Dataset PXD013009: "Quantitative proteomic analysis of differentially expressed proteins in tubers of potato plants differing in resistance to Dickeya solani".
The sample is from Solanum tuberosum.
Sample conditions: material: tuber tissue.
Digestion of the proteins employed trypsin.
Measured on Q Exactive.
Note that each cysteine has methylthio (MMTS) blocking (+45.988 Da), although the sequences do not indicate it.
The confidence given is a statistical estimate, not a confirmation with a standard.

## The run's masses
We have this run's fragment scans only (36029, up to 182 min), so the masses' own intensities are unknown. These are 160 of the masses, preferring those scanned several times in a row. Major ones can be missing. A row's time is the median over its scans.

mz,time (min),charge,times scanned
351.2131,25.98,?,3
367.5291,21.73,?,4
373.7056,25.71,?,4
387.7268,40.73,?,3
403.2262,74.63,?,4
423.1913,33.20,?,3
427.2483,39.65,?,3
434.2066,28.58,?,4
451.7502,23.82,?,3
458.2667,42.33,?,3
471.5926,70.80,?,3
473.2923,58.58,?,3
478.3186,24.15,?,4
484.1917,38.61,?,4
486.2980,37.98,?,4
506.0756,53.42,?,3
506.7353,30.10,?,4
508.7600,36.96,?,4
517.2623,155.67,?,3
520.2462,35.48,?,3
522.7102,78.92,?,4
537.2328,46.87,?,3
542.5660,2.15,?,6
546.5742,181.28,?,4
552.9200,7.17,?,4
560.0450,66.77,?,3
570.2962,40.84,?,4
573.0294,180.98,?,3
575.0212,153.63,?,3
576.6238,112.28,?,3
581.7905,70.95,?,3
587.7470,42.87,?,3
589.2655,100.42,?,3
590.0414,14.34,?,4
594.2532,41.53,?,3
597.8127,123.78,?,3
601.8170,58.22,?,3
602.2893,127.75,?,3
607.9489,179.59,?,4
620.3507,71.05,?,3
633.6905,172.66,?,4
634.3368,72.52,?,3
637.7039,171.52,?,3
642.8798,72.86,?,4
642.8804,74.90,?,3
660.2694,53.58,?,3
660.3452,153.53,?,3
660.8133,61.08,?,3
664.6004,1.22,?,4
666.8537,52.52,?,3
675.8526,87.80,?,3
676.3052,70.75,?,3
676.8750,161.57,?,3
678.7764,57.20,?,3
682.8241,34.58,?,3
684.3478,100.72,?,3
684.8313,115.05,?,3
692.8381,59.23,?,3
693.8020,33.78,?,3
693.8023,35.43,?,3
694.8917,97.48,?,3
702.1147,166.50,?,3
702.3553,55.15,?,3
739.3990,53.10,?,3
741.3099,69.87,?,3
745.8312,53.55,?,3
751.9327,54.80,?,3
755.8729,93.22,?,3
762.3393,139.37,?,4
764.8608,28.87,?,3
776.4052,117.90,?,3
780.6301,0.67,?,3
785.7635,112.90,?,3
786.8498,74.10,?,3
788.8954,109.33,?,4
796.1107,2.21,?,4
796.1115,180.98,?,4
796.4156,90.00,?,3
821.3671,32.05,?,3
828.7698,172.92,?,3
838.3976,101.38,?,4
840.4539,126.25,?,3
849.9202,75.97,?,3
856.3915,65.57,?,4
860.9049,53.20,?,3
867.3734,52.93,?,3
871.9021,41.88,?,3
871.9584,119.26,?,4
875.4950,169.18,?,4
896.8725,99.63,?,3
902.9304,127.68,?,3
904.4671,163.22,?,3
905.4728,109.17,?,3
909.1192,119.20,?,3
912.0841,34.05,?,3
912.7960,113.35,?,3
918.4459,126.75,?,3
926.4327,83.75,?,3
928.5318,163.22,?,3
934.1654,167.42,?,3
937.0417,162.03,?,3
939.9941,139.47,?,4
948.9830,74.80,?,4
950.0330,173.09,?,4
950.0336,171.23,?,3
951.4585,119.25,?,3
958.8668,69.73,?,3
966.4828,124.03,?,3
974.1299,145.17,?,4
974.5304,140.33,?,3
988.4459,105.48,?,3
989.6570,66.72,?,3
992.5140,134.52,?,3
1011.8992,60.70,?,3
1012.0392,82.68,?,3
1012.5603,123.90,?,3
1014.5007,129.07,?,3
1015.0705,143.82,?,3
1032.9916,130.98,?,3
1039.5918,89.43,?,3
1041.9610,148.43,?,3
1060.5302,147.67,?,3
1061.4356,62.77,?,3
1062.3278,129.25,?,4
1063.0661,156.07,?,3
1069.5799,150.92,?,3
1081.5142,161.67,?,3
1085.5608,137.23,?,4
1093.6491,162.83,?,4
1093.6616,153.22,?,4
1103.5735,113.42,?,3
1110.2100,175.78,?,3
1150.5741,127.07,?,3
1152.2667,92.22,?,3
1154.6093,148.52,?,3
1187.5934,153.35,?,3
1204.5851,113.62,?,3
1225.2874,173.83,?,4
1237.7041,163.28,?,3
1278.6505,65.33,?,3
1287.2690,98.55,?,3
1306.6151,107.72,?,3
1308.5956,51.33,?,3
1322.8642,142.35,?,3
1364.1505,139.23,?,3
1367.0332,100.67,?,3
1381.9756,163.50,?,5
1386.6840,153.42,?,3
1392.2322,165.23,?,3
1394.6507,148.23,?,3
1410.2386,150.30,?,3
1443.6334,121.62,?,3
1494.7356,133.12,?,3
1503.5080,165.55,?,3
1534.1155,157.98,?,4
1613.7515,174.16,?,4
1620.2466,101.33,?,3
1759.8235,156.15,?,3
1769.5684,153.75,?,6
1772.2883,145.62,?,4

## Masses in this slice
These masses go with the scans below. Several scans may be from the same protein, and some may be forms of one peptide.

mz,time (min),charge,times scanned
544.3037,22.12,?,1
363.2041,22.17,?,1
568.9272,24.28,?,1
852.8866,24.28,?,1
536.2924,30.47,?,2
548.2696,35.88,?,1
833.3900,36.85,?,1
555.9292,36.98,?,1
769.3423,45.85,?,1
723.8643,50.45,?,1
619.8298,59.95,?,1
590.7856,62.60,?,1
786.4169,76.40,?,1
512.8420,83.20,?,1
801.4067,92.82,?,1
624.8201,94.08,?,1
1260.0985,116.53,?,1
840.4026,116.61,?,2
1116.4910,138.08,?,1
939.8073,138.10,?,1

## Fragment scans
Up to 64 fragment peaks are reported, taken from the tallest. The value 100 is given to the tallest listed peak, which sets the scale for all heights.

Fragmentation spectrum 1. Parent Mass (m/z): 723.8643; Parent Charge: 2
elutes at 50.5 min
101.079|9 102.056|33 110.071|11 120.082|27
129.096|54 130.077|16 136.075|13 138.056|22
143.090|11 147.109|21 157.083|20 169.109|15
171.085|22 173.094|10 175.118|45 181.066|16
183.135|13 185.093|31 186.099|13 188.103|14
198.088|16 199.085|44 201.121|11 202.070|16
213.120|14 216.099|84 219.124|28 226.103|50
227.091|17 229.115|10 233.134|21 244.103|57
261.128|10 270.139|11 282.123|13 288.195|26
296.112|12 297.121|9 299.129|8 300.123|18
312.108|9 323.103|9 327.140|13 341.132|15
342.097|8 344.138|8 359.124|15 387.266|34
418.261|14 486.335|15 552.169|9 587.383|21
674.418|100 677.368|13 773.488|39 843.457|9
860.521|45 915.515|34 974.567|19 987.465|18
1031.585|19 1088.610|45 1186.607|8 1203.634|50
What each peak is: 175.118 -> y1+ +R | 387.266 -> y3+ +VL | 486.335 -> y4+ +V | 587.383 -> y5+ +T | 674.418 -> y6+ +S | 773.488 -> y7+ +V | 860.521 -> y8+ +S | 974.567 -> y9+ +N | 1031.585 -> y10+ +G | 1088.610 -> y11+ +G | 1203.634 -> y12+ +D | 359.124 -> b3+ +NED | 1186.607 -> y12-NH3+ | 342.097 -> b3-NH3+ | 216.099 -> a2+ | 102.056 -> imm(E)
Likeliest peptide: NEDGGNSVSTVVLR (0.99)

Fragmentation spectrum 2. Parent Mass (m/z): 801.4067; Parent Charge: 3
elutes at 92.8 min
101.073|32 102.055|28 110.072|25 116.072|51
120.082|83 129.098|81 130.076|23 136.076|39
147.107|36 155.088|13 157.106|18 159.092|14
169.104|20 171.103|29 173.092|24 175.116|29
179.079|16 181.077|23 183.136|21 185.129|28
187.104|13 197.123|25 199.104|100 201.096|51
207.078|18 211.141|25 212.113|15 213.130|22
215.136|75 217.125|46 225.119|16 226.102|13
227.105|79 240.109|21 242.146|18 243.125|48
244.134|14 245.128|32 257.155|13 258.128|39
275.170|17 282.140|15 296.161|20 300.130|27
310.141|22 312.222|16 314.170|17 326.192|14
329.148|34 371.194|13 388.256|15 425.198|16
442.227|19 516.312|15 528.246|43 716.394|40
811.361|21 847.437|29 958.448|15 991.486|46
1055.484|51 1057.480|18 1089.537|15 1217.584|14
What each peak is: 275.170 -> y2+ +QK | 388.256 -> y3+ +L | 516.312 -> y4+ +Q | 716.394 -> y6+ +AE | 847.437 -> y7+ +M | 1089.537 -> y9+ +NQ | 314.170 -> b3+ +ELA | 958.448 -> y8-NH3+ | 225.119 -> b2-H2O+ | 296.161 -> b3-H2O+ | 425.198 -> b4-H2O+ | 102.055 -> a1+ | 215.136 -> a2+ | 329.148 -> int AEQ | 371.194 -> int EQI | 442.227 -> int LAEQ | 120.082 -> imm(F)
Likeliest peptide: ELAEQIAKDPAFNQMAEQLQK (0.90)

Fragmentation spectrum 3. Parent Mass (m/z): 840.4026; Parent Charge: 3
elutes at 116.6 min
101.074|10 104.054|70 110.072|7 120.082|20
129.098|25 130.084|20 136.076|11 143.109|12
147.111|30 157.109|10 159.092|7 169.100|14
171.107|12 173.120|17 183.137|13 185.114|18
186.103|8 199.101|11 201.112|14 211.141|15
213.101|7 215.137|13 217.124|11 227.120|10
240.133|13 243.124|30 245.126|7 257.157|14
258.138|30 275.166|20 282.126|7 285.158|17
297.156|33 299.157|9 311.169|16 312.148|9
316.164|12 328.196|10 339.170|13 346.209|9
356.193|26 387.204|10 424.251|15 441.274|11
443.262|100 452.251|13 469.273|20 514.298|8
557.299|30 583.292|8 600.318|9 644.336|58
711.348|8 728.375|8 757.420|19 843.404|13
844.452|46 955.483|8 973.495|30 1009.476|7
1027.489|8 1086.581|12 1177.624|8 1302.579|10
What each peak is: 147.111 -> y1+ +K | 346.209 -> y3+ +AQ | 443.262 -> y4+ +P | 557.299 -> y5+ +N | 644.336 -> y6+ +S | 757.420 -> y7+ +L | 844.452 -> y8+ +S | 973.495 -> y9+ +E | 1086.581 -> y10+ +L | 285.158 -> b3+ +LGN | 356.193 -> b4+ +A | 469.273 -> b5+ +L | 600.318 -> b6+ +M | 728.375 -> b7+ +Q | 843.404 -> b8+ +D | 1027.489 -> b10+ +PS | 1302.579 -> b13+ +MSG | 328.196 -> y3-H2O+ | 955.483 -> y9-H2O+ | 339.170 -> b4-NH3+ | 452.251 -> b5-NH3+ | 583.292 -> b6-NH3+ | 711.348 -> b7-NH3+ | 1009.476 -> b10-H2O+ | 297.156 -> int PAQ | 104.054 -> imm(M)
Likeliest peptide: LGNALMQDPSMSGMLESLSNPAQK (0.99)

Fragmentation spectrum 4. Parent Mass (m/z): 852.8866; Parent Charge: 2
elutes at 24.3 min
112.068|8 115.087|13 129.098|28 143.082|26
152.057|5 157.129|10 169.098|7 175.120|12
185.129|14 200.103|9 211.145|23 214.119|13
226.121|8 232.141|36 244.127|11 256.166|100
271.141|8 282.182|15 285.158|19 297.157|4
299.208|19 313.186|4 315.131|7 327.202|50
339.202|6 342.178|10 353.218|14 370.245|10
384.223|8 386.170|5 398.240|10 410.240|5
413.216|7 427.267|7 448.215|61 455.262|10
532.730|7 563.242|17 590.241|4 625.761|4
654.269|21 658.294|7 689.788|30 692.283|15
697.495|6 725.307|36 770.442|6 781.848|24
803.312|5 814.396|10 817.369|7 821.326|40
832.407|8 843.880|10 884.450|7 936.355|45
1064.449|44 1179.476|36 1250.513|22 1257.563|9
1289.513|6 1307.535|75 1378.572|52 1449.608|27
What each peak is: 175.120 -> y1+ +R | 232.141 -> y2+ +G | 448.215 -> y4+ +SE | 563.242 -> y5+ +D | 692.283 -> y6+ +E | 821.326 -> y7+ +E | 936.355 -> y8+ +D | 1064.449 -> y9+ +K | 532.730 -> y9++ | 1179.476 -> y10+ +D | 590.241 -> y10++ | 1250.513 -> y11+ +A | 625.761 -> y11++ | 1307.535 -> y12+ +G | 654.269 -> y12++ | 1378.572 -> y13+ +A | 689.788 -> y13++ | 1449.608 -> y14+ +A | 725.307 -> y14++ | 781.848 -> y15++ +L | 817.369 -> y16++ +A | 143.082 -> b2+ +AA | 256.166 -> b3+ +L | 327.202 -> b4+ +A | 398.240 -> b5+ +A | 455.262 -> b6+ +G | 884.450 -> b10+ | 1257.563 -> b13+ +EED | 803.312 -> y7-H2O+ | 1289.513 -> y12-H2O+ | 115.087 -> a2+ | 299.208 -> a4+ | 370.245 -> a5+ | 427.267 -> a6+ | 843.880 -> prec-H2O++ | 185.129 -> int AL | 200.103 -> int AAG | 271.141 -> int AAGA | 313.186 -> int LAAG | 315.131 -> int AGAD
Likeliest peptide: AALAAGADKDEEDSEGR (0.99)

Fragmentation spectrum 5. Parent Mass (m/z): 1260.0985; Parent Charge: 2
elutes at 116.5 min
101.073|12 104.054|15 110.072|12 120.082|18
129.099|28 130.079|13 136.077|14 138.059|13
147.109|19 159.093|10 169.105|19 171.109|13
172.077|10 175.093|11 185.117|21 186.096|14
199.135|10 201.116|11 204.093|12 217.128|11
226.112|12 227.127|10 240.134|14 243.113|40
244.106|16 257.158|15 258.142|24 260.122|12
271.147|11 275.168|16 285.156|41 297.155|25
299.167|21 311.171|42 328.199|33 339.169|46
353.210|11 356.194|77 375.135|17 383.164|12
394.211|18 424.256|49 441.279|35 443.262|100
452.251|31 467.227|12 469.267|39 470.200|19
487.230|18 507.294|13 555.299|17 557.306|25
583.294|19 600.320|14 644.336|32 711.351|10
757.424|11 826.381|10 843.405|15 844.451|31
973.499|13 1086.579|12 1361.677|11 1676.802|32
The same neutral mass as scan 3, at another charge and at about the same time. Shared peaks include that scan's b8+, y4+, y5+, y6+, y7+, y8+, y9+ and y10+.
What each peak is: 275.168 -> y2+ +QK | 443.262 -> y4+ +PA | 557.306 -> y5+ +N | 644.336 -> y6+ +S | 757.424 -> y7+ +L | 844.451 -> y8+ +S | 973.499 -> y9+ +E | 1086.579 -> y10+ +L | 1361.677 -> y13+ +SGM | 1676.802 -> y16+ +PSM | 285.156 -> b3+ +LGN | 356.194 -> b4+ +A | 600.320 -> b6+ +LM | 843.405 -> b8+ +QD | 258.142 -> y2-NH3+ | 328.199 -> y3-H2O+ | 339.169 -> b4-NH3+ | 452.251 -> b5-NH3+ | 583.294 -> b6-NH3+ | 711.351 -> b7-NH3+ | 826.381 -> b8-NH3+ | 257.158 -> a3+ | 297.155 -> int PAQ | 375.135 -> int MQD | 104.054 -> imm(M)
Likeliest peptide: LGNALMQDPSMSGMLESLSNPAQK (0.99)

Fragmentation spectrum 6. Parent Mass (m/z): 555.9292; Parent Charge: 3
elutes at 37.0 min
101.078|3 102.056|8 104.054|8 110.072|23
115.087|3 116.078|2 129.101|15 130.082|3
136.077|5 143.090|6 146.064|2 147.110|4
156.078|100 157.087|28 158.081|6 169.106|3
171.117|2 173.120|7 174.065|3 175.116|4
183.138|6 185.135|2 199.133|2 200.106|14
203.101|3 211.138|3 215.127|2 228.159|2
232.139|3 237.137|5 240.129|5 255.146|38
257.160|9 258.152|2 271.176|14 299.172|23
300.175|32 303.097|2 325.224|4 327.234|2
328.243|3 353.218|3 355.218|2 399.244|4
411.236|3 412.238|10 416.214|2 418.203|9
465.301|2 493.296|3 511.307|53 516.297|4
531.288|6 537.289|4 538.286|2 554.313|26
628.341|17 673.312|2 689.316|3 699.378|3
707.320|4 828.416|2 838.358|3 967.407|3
What each peak is: 175.116 -> y1+ +R | 232.139 -> y2+ +G | 418.203 -> y4+ +GE | 531.288 -> y5+ +L | 628.341 -> y6+ +P | 699.378 -> y7+ +A | 828.416 -> y8+ +E | 707.320 -> b7+ | 838.358 -> b8+ +M | 967.407 -> b9+ +E | 673.312 -> y13-H2O++ | 689.316 -> b7-H2O+ | 102.056 -> imm(E) | 104.054 -> imm(M)
Likeliest peptide: KSSESSTMEAPLGEGR (0.90)

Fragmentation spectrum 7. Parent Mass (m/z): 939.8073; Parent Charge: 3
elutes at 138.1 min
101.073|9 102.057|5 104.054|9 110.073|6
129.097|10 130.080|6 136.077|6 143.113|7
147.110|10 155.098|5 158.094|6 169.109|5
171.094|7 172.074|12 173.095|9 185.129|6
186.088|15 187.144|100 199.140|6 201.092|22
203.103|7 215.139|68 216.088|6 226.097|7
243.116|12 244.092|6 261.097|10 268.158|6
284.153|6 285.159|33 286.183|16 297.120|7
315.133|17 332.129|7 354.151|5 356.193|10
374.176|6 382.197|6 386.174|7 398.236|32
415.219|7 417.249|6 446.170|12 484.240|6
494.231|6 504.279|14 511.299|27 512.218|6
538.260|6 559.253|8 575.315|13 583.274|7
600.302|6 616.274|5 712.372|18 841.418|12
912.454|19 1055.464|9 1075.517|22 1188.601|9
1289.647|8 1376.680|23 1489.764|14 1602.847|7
What each peak is: 147.110 -> y1+ +K | 417.249 -> y4+ +GNV | 504.279 -> y5+ +S | 575.315 -> y6+ +A | 712.372 -> y7+ +H | 841.418 -> y8+ +E | 912.454 -> y9+ +A | 1075.517 -> y10+ +Y | 538.260 -> y10++ | 1188.601 -> y11+ +L | 1289.647 -> y12+ +T | 1376.680 -> y13+ +S | 1489.764 -> y14+ +I | 1602.847 -> y15+ +I | 215.139 -> b2+ +TL | 415.219 -> b4+ +AE | 600.302 -> b6+ +NA | 583.274 -> b6-NH3+ | 187.144 -> a2+ | 158.094 -> int NA-CO | 185.129 -> int LA | 186.088 -> int NA | 244.092 -> int EN | 332.129 -> int AME | 356.193 -> int NAGL | 374.176 -> int MEI | 446.170 -> int NAME | 102.057 -> imm(E) | 104.054 -> imm(M) | 110.073 -> imm(H) | 136.077 -> imm(Y)
Likeliest peptide: TLAENAGLNAMEIISTLYAEHASGNVK (0.99)

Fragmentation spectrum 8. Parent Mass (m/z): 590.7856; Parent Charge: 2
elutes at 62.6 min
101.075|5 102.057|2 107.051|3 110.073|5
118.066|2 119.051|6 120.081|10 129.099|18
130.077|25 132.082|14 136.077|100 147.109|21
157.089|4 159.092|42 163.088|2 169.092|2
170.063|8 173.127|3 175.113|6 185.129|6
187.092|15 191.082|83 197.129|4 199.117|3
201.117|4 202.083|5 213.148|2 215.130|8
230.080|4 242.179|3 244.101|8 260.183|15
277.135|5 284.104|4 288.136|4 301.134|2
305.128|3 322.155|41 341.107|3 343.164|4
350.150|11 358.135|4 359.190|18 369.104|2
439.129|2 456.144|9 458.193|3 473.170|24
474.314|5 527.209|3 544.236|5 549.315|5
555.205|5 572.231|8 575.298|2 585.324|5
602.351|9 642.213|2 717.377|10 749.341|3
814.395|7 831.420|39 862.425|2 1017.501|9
What each peak is: 602.351 -> y5+ | 717.377 -> y6+ +D | 359.190 -> y6++ | 831.420 -> y7+ +N | 1017.501 -> y8+ +W | 350.150 -> b2+ +YW | 585.324 -> y5-NH3+ | 814.395 -> y7-NH3+ | 322.155 -> a2+ | 343.164 -> int QDV | 358.135 -> int NDQ | 136.077 -> imm(Y) | 159.092 -> imm(W)
Likeliest peptide: YWNDQDVLK (0.95)

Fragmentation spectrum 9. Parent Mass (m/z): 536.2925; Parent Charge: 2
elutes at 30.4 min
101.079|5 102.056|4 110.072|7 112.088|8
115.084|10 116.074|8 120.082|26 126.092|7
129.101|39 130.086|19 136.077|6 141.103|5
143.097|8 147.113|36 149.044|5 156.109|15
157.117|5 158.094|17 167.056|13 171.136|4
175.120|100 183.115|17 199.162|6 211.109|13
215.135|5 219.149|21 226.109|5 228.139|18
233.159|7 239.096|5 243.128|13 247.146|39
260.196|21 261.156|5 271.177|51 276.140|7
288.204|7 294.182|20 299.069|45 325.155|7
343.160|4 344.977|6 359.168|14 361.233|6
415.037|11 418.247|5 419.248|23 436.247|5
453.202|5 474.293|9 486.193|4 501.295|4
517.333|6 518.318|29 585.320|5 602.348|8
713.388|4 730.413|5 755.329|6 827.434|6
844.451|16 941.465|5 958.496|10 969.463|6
What each peak is: 147.113 -> y1+ +K | 260.196 -> y2+ +L | 474.293 -> y4+ +DV | 602.348 -> y5+ +Q | 730.413 -> y6+ +Q | 844.451 -> y7+ +N | 958.496 -> y8+ +N | 129.101 -> y1-H2O+ | 130.086 -> y1-NH3+ | 585.320 -> y5-NH3+ | 713.388 -> y6-NH3+ | 827.434 -> y7-NH3+ | 941.465 -> y8-NH3+ | 211.109 -> b2-NH3+ | 325.155 -> b3-NH3+ | 453.202 -> b4-NH3+
Likeliest peptide: LNNQQDVLK (0.99)

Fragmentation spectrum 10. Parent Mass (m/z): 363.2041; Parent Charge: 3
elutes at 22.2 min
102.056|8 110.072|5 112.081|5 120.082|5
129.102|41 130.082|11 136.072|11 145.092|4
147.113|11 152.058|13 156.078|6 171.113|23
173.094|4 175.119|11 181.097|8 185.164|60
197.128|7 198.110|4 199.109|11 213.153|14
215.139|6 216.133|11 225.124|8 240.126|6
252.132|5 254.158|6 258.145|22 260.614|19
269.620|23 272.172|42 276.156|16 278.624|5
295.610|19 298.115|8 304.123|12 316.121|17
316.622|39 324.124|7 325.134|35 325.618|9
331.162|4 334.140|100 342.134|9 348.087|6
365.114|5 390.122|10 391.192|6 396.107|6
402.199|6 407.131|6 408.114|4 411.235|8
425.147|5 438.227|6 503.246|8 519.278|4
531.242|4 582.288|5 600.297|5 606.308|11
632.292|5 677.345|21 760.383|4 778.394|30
What each peak is: 147.113 -> y1+ +K | 276.156 -> y2+ +E | 519.278 -> y4+ +KD | 606.308 -> y5+ +S | 677.345 -> y6+ +A | 778.394 -> y7+ +T | 438.227 -> y8++ +P | 129.102 -> y1-H2O+ | 258.145 -> y2-H2O+ | 760.383 -> y7-H2O+ | 185.164 -> a2+ | 331.162 -> int SKD | 402.199 -> int ASKD | 600.297 -> int PTASKD | 102.056 -> imm(E)
Likeliest peptide: VLPTASKDEK (0.99)

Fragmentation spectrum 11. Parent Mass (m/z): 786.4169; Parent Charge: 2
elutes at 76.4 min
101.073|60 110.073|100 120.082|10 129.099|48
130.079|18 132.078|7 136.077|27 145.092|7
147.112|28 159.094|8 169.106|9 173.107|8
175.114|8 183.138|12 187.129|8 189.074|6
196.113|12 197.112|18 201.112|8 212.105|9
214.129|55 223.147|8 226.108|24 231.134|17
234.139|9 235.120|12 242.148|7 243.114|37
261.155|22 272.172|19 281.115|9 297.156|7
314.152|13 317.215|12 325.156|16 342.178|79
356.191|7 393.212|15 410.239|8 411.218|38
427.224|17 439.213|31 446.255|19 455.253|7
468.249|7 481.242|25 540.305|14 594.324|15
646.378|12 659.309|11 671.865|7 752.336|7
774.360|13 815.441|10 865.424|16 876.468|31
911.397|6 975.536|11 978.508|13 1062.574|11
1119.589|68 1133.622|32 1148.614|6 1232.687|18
What each peak is: 147.112 -> y1+ +K | 261.155 -> y2+ +N | 481.242 -> y4+ +GY | 594.324 -> y5+ +I | 1133.622 -> y10+ | 439.213 -> b4+ | 752.336 -> b7+ +PSE | 865.424 -> b8+ +I | 978.508 -> b9+ +I | 1148.614 -> b11+ +IG | 411.218 -> a4+ | 540.305 -> int PSEII | 110.073 -> imm(H) | 136.077 -> imm(Y)
Likeliest peptide: MGLHPSEIIIGYNK (0.99)

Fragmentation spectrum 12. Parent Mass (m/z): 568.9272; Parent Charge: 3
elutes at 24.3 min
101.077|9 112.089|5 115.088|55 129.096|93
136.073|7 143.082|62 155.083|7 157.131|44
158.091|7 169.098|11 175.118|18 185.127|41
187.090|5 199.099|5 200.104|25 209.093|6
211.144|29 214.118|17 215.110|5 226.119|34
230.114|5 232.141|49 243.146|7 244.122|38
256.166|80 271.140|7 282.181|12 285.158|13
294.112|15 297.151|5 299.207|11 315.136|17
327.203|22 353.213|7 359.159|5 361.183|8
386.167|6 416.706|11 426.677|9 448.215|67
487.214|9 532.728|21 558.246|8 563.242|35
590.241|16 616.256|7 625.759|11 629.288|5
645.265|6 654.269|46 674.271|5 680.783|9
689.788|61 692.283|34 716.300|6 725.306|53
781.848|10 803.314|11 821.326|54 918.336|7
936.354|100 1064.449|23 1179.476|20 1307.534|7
The same neutral mass as scan 4, at another charge and at about the same time. Recurring here: scan 4's y10+, y10++, y11++, y12+, y12++, y13++, y14++ and y15++.
What each peak is: 175.118 -> y1+ +R | 232.141 -> y2+ +G | 361.183 -> y3+ +E | 448.215 -> y4+ +S | 563.242 -> y5+ +D | 692.283 -> y6+ +E | 821.326 -> y7+ +E | 936.354 -> y8+ +D | 1064.449 -> y9+ +K | 532.728 -> y9++ | 1179.476 -> y10+ +D | 590.241 -> y10++ | 625.759 -> y11++ +A | 1307.534 -> y12+ +G | 654.269 -> y12++ | 689.788 -> y13++ +A | 725.306 -> y14++ +A | 781.848 -> y15++ +L | 143.082 -> b2+ +AA | 256.166 -> b3+ +L | 327.203 -> b4+ +A | 629.288 -> b13++ | 158.091 -> y1-NH3+ | 674.271 -> y6-H2O+ | 803.314 -> y7-H2O+ | 918.336 -> y8-H2O+ | 645.265 -> y12-H2O++ | 680.783 -> y13-H2O++ | 716.300 -> y14-H2O++ | 115.088 -> a2+ | 299.207 -> a4+ | 185.127 -> int AL | 200.104 -> int AAG | 271.140 -> int AAGA | 359.159 -> int DKD
Likeliest peptide: AALAAGADKDEEDSEGR (0.99)

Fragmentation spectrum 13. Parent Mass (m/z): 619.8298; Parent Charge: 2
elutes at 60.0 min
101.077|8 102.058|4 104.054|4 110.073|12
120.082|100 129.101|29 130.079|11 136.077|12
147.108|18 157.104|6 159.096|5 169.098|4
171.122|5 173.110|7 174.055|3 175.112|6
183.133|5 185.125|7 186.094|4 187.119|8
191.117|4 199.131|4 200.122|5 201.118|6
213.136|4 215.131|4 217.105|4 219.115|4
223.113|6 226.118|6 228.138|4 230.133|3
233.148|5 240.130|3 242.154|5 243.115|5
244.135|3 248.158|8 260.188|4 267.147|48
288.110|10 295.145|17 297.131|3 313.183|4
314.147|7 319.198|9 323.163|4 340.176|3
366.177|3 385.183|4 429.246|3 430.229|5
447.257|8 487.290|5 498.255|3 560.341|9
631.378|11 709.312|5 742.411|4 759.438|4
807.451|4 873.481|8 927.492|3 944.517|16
What each peak is: 248.158 -> y2+ +TK | 319.198 -> y3+ +A | 447.257 -> y4+ +Q | 560.341 -> y5+ +L | 631.378 -> y6+ +A | 759.438 -> y7+ +Q | 873.481 -> y8+ +N | 944.517 -> y9+ +A | 295.145 -> b2+ +FF | 429.246 -> y4-H2O+ | 430.229 -> y4-NH3+ | 742.411 -> y7-NH3+ | 927.492 -> y9-NH3+ | 267.147 -> a2+ | 191.117 -> int FA-CO | 219.115 -> int FA | 314.147 -> int ANQ | 385.183 -> int ANQA | 120.082 -> imm(F)
Likeliest peptide: FFANQALQATK (0.99)

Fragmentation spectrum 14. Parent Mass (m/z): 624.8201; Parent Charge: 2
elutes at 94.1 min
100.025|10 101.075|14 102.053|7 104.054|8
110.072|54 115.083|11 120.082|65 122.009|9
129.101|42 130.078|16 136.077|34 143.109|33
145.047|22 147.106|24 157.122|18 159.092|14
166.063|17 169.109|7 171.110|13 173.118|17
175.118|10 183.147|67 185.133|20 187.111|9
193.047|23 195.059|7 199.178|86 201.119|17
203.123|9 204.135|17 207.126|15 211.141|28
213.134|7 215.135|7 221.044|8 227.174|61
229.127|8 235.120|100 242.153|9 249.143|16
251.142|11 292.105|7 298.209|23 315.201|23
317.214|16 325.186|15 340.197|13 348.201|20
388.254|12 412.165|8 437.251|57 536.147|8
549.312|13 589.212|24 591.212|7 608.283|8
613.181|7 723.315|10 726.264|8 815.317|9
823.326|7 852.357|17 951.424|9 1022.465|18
What each peak is: 204.135 -> y2+ +GK | 317.214 -> y3+ +L | 388.254 -> y4+ +A | 608.283 -> y6+ +CA | 723.315 -> y7+ +D | 852.357 -> y8+ +E | 951.424 -> y9+ +V | 1022.465 -> y10+ +A | 227.174 -> b2+ +LL | 298.209 -> b3+ +A | 129.101 -> y1-H2O+ | 187.111 -> y2-NH3+ | 199.178 -> a2+ | 102.053 -> imm(E)
Likeliest peptide: LLAVEDCAALGK (0.99)

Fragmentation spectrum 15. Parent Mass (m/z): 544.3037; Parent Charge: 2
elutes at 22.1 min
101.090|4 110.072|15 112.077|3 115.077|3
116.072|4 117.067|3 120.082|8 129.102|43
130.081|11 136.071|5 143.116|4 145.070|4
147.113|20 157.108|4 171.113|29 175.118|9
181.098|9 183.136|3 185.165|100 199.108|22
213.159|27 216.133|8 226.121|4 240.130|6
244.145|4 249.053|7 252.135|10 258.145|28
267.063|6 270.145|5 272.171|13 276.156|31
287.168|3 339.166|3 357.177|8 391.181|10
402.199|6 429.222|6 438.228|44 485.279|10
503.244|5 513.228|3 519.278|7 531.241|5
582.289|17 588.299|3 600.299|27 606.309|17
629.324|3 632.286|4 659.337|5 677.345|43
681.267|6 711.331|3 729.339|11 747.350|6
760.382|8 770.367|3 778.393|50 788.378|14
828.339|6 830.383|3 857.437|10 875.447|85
The same neutral mass as scan 10, at another charge and at about the same time. The peaks in common include scan 10's y1+, y2+, y4+, y5+, y6+, y7+ and y8++.
What each peak is: 147.113 -> y1+ +K | 276.156 -> y2+ +E | 391.181 -> y3+ +D | 519.278 -> y4+ +K | 606.309 -> y5+ +S | 677.345 -> y6+ +A | 778.393 -> y7+ +T | 875.447 -> y8+ +P | 438.228 -> y8++ | 213.159 -> b2+ +VL | 129.102 -> y1-H2O+ | 258.145 -> y2-H2O+ | 588.299 -> y5-H2O+ | 659.337 -> y6-H2O+ | 760.382 -> y7-H2O+ | 857.437 -> y8-H2O+ | 429.222 -> y8-H2O++ | 185.165 -> a2+ | 171.113 -> int PT-CO | 181.098 -> int PT-H2O | 199.108 -> int PT | 216.133 -> int SK | 252.135 -> int PTA-H2O | 270.145 -> int PTA | 357.177 -> int PTAS | 402.199 -> int ASKD | 600.299 -> int PTASKD
Likeliest peptide: VLPTASKDEK (0.99)

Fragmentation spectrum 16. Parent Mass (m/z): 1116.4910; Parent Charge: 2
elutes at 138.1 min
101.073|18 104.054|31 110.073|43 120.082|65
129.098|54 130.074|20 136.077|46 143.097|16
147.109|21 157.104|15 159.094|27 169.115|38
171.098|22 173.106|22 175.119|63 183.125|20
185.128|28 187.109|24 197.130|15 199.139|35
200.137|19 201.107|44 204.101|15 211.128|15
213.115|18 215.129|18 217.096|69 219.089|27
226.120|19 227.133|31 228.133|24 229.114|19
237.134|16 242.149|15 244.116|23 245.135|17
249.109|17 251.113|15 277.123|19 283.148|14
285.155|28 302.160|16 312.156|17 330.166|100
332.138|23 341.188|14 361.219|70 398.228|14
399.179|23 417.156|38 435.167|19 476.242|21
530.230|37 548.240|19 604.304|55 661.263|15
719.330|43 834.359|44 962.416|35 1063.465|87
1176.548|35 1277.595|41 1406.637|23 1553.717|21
What each peak is: 175.119 -> y1+ +R | 361.219 -> y3+ +SV | 476.242 -> y4+ +D | 604.304 -> y5+ +Q | 719.330 -> y6+ +D | 834.359 -> y7+ +D | 962.416 -> y8+ +Q | 1063.465 -> y9+ +T | 1176.548 -> y10+ +L | 1277.595 -> y11+ +T | 1406.637 -> y12+ +E | 1553.717 -> y13+ +F | 330.166 -> b3+ +TDI | 548.240 -> b5+ +MS | 312.156 -> b3-H2O+ | 530.230 -> b5-H2O+ | 661.263 -> b6-H2O+ | 187.109 -> int SV | 104.054 -> imm(M) | 120.082 -> imm(F)
Likeliest peptide: TDIMSMFETLTQDDQDSVR (0.99)

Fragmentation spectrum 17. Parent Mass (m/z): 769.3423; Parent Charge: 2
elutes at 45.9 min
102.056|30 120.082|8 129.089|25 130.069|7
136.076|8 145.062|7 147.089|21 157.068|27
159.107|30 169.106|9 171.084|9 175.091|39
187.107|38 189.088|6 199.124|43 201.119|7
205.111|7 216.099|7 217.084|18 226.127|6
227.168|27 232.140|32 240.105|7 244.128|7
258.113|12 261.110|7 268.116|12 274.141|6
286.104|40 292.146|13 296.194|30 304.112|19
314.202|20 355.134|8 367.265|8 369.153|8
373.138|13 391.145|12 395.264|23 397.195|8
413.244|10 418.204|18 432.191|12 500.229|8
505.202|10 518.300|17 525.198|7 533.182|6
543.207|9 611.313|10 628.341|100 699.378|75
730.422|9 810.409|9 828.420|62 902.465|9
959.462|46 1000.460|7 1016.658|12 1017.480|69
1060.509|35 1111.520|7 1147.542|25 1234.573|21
Relative to scan 6, the neutral mass is about 128.10 Da lighter. The peaks in common include that scan's y2+, y4+, y6+, y7+ and y8+.
What each peak is: 232.140 -> y2+ +GR | 418.204 -> y4+ +GE | 628.341 -> y6+ +PL | 699.378 -> y7+ +A | 828.420 -> y8+ +E | 959.462 -> y9+ +M | 1060.509 -> y10+ +T | 1147.542 -> y11+ +S | 1234.573 -> y12+ +S | 304.112 -> b3+ +SSE | 391.145 -> b4+ +S | 611.313 -> y6-NH3+ | 810.409 -> y8-H2O+ | 286.104 -> b3-H2O+ | 373.138 -> b4-H2O+ | 189.088 -> int ST | 217.084 -> int SE | 102.056 -> imm(E)
Likeliest peptide: SSESSTMEAPLGEGR (0.99)

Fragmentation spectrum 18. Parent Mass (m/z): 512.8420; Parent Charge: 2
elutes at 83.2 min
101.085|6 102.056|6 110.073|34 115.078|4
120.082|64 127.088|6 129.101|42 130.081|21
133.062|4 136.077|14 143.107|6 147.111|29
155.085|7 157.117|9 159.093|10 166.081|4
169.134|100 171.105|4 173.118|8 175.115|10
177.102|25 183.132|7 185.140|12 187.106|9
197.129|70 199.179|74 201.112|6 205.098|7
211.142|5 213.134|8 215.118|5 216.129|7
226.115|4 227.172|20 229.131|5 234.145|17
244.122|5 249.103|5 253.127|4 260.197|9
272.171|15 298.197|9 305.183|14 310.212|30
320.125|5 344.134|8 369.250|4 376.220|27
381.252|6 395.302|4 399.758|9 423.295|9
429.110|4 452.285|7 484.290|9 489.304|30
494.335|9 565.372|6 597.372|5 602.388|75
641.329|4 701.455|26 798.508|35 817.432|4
What each peak is: 147.111 -> y1+ +K | 234.145 -> y2+ +S | 305.183 -> y3+ +A | 376.220 -> y4+ +A | 489.304 -> y5+ +I | 602.388 -> y6+ +I | 701.455 -> y7+ +V | 798.508 -> y8+ +P | 399.758 -> y8++ | 227.172 -> b2+ +LL | 423.295 -> b4+ +PV | 199.179 -> a2+ | 395.302 -> a4+ | 310.212 -> int LPV | 369.250 -> int IIAA | 494.335 -> int PVIIA | 565.372 -> int PVIIAA
Likeliest peptide: LLPVIIAASK (0.99)

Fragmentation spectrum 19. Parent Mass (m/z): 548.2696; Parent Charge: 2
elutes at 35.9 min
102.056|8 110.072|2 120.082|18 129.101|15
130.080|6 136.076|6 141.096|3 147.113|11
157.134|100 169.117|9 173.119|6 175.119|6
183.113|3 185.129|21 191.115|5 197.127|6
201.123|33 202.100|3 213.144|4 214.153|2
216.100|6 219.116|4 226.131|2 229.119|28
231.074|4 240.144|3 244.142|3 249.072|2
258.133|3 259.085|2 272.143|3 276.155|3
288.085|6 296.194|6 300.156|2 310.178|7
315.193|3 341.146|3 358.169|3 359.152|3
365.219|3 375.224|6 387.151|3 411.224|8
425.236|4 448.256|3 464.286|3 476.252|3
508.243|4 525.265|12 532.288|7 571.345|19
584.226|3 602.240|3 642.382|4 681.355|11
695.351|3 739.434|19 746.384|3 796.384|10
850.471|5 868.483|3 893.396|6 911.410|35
What each peak is: 147.113 -> y1+ +K | 310.178 -> y2+ +Y | 411.224 -> y3+ +T | 525.265 -> y4+ +N | 681.355 -> y6+ +GV | 796.384 -> y7+ +D | 911.410 -> y8+ +D | 185.129 -> b2+ +AI | 300.156 -> b3+ +D | 129.101 -> y1-H2O+ | 508.243 -> y4-NH3+ | 893.396 -> y8-H2O+ | 157.134 -> a2+ | 216.100 -> int NT | 288.085 -> int DDG | 387.151 -> int DDGV | 136.076 -> imm(Y)
Likeliest peptide: AIDDGVNTYK (0.99)
Another precursor seems to contribute: VEEPAPVVEK, charge 2, m/z 548.80; its peaks: 229.119 -> b2+ | 276.155 -> y2+ | 375.224 -> y3+ | 571.345 -> y5+ | 642.382 -> y6+ | 739.434 -> y7+ | 868.483 -> y8+

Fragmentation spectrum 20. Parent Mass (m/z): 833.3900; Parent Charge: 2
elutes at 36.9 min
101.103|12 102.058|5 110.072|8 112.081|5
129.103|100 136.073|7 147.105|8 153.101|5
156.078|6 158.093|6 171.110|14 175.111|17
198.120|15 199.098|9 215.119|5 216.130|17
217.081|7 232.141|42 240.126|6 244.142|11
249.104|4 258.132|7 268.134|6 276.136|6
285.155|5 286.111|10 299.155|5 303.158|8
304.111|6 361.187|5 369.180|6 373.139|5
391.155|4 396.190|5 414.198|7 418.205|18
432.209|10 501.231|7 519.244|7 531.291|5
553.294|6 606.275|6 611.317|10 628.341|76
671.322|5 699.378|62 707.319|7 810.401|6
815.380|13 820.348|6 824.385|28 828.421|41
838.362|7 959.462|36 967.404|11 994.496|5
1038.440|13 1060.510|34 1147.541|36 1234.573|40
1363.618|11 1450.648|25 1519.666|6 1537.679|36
Same neutral mass as scan 6, in a different charge state and at about the same time. The peaks in common include scan 6's b8+, b9+, y2+, y4+, y5+, y6+, y7+ and y8+.
What each peak is: 232.141 -> y2+ +GR | 361.187 -> y3+ +E | 418.205 -> y4+ +G | 531.291 -> y5+ +L | 628.341 -> y6+ +P | 699.378 -> y7+ +A | 828.421 -> y8+ +E | 959.462 -> y9+ +M | 1060.510 -> y10+ +T | 1147.541 -> y11+ +S | 1234.573 -> y12+ +S | 1363.618 -> y13+ +E | 1450.648 -> y14+ +S | 1537.679 -> y15+ +S | 432.209 -> b4+ | 519.244 -> b5+ +S | 606.275 -> b6+ +S | 707.319 -> b7+ +T | 838.362 -> b8+ +M | 967.404 -> b9+ +E | 1038.440 -> b10+ +A | 158.093 -> y1-NH3+ | 611.317 -> y6-NH3+ | 1519.666 -> y15-H2O+ | 285.155 -> b3-H2O+ | 414.198 -> b4-H2O+ | 501.231 -> b5-H2O+ | 820.348 -> b8-H2O+ | 824.385 -> prec-H2O++ | 217.081 -> int SE | 304.111 -> int SSE
Likeliest peptide: KSSESSTMEAPLGEGR (0.99)

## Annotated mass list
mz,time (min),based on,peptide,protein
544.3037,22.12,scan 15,VLPTASKDEK,STI1/HOP DP domain-containing protein (A0ABQ7WRA8)
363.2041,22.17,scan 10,VLPTASKDEK,STI1/HOP DP domain-containing protein (A0ABQ7WRA8)
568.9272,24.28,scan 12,AALAAGADKDEEDSEGR,STI1/HOP DP domain-containing protein (A0ABQ7WRA8)
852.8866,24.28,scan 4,AALAAGADKDEEDSEGR,STI1/HOP DP domain-containing protein (A0ABQ7WRA8)
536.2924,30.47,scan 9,LNNQQDVLK,STI1/HOP DP domain-containing protein (A0ABQ7WRA8)
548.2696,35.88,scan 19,AIDDGVNTYK,CCT-theta (M1A967)
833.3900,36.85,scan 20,KSSESSTMEAPLGEGR,STI1/HOP DP domain-containing protein (A0ABQ7WRA8)
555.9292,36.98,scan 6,KSSESSTMEAPLGEGR,STI1/HOP DP domain-containing protein (A0ABQ7WRA8)
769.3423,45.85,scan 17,SSESSTMEAPLGEGR,STI1/HOP DP domain-containing protein (A0ABQ7WRA8)
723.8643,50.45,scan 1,NEDGGNSVSTVVLR,CCT-theta (M1A967)
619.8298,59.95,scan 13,FFANQALQATK,Phosphatase PP2A regulatory subunit A/Splicing factor 3B subunit 1-like HEAT repeat domain-containing protein (A0ABQ7UMZ5)
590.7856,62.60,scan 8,YWNDQDVLK,STI1/HOP DP domain-containing protein (A0ABQ7WRA8)
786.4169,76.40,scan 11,MGLHPSEIIIGYNK,CCT-theta (M1A967)
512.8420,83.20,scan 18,LLPVIIAASK,Phosphatase PP2A regulatory subunit A/Splicing factor 3B subunit 1-like HEAT repeat domain-containing protein (A0ABQ7UMZ5)
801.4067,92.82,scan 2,ELAEQIAKDPAFNQMAEQLQK,STI1/HOP DP domain-containing protein (A0ABQ7WRA8)
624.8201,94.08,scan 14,LLAVEDCAALGK,Phosphatase PP2A regulatory subunit A/Splicing factor 3B subunit 1-like HEAT repeat domain-containing protein (A0ABQ7UMZ5)
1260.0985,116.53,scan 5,LGNALMQDPSMSGMLESLSNPAQK,STI1/HOP DP domain-containing protein (A0ABQ7WRA8)
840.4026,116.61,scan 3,LGNALMQDPSMSGMLESLSNPAQK,STI1/HOP DP domain-containing protein (A0ABQ7WRA8)
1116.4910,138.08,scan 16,TDIMSMFETLTQDDQDSVR,Phosphatase PP2A regulatory subunit A/Splicing factor 3B subunit 1-like HEAT repeat domain-containing protein (A0ABQ7UMZ5)
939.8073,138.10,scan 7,TLAENAGLNAMEIISTLYAEHASGNVK,CCT-theta (M1A967)

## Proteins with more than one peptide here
- Scans 1, 7, 11 and 19: 4 peptides of CCT-theta (LOC102597293, M1A967). These scans cover residues 116-129, 363-376, 389-398 and 449-475 of its 541 residues.
- Scans 2, 3, 4, 5, 6, 8, 9, 10, 12, 15, 17 and 20: 8 peptides of STI1/HOP DP domain-containing protein (KY290_002863, A0ABQ7WRA8). These scans cover residues 7-16, 24-39, 70-90, 129-152, 186-194, 245-261 and 335-343 of its 351 residues.
- Scans 13, 14, 16 and 18: 4 peptides of Phosphatase PP2A regulatory subunit A/Splicing factor 3B subunit 1-like HEAT repeat domain-containing protein (KY290_030221, A0ABQ7UMZ5). These scans cover residues 424-454, 738-747 and 794-804 of its 804 residues.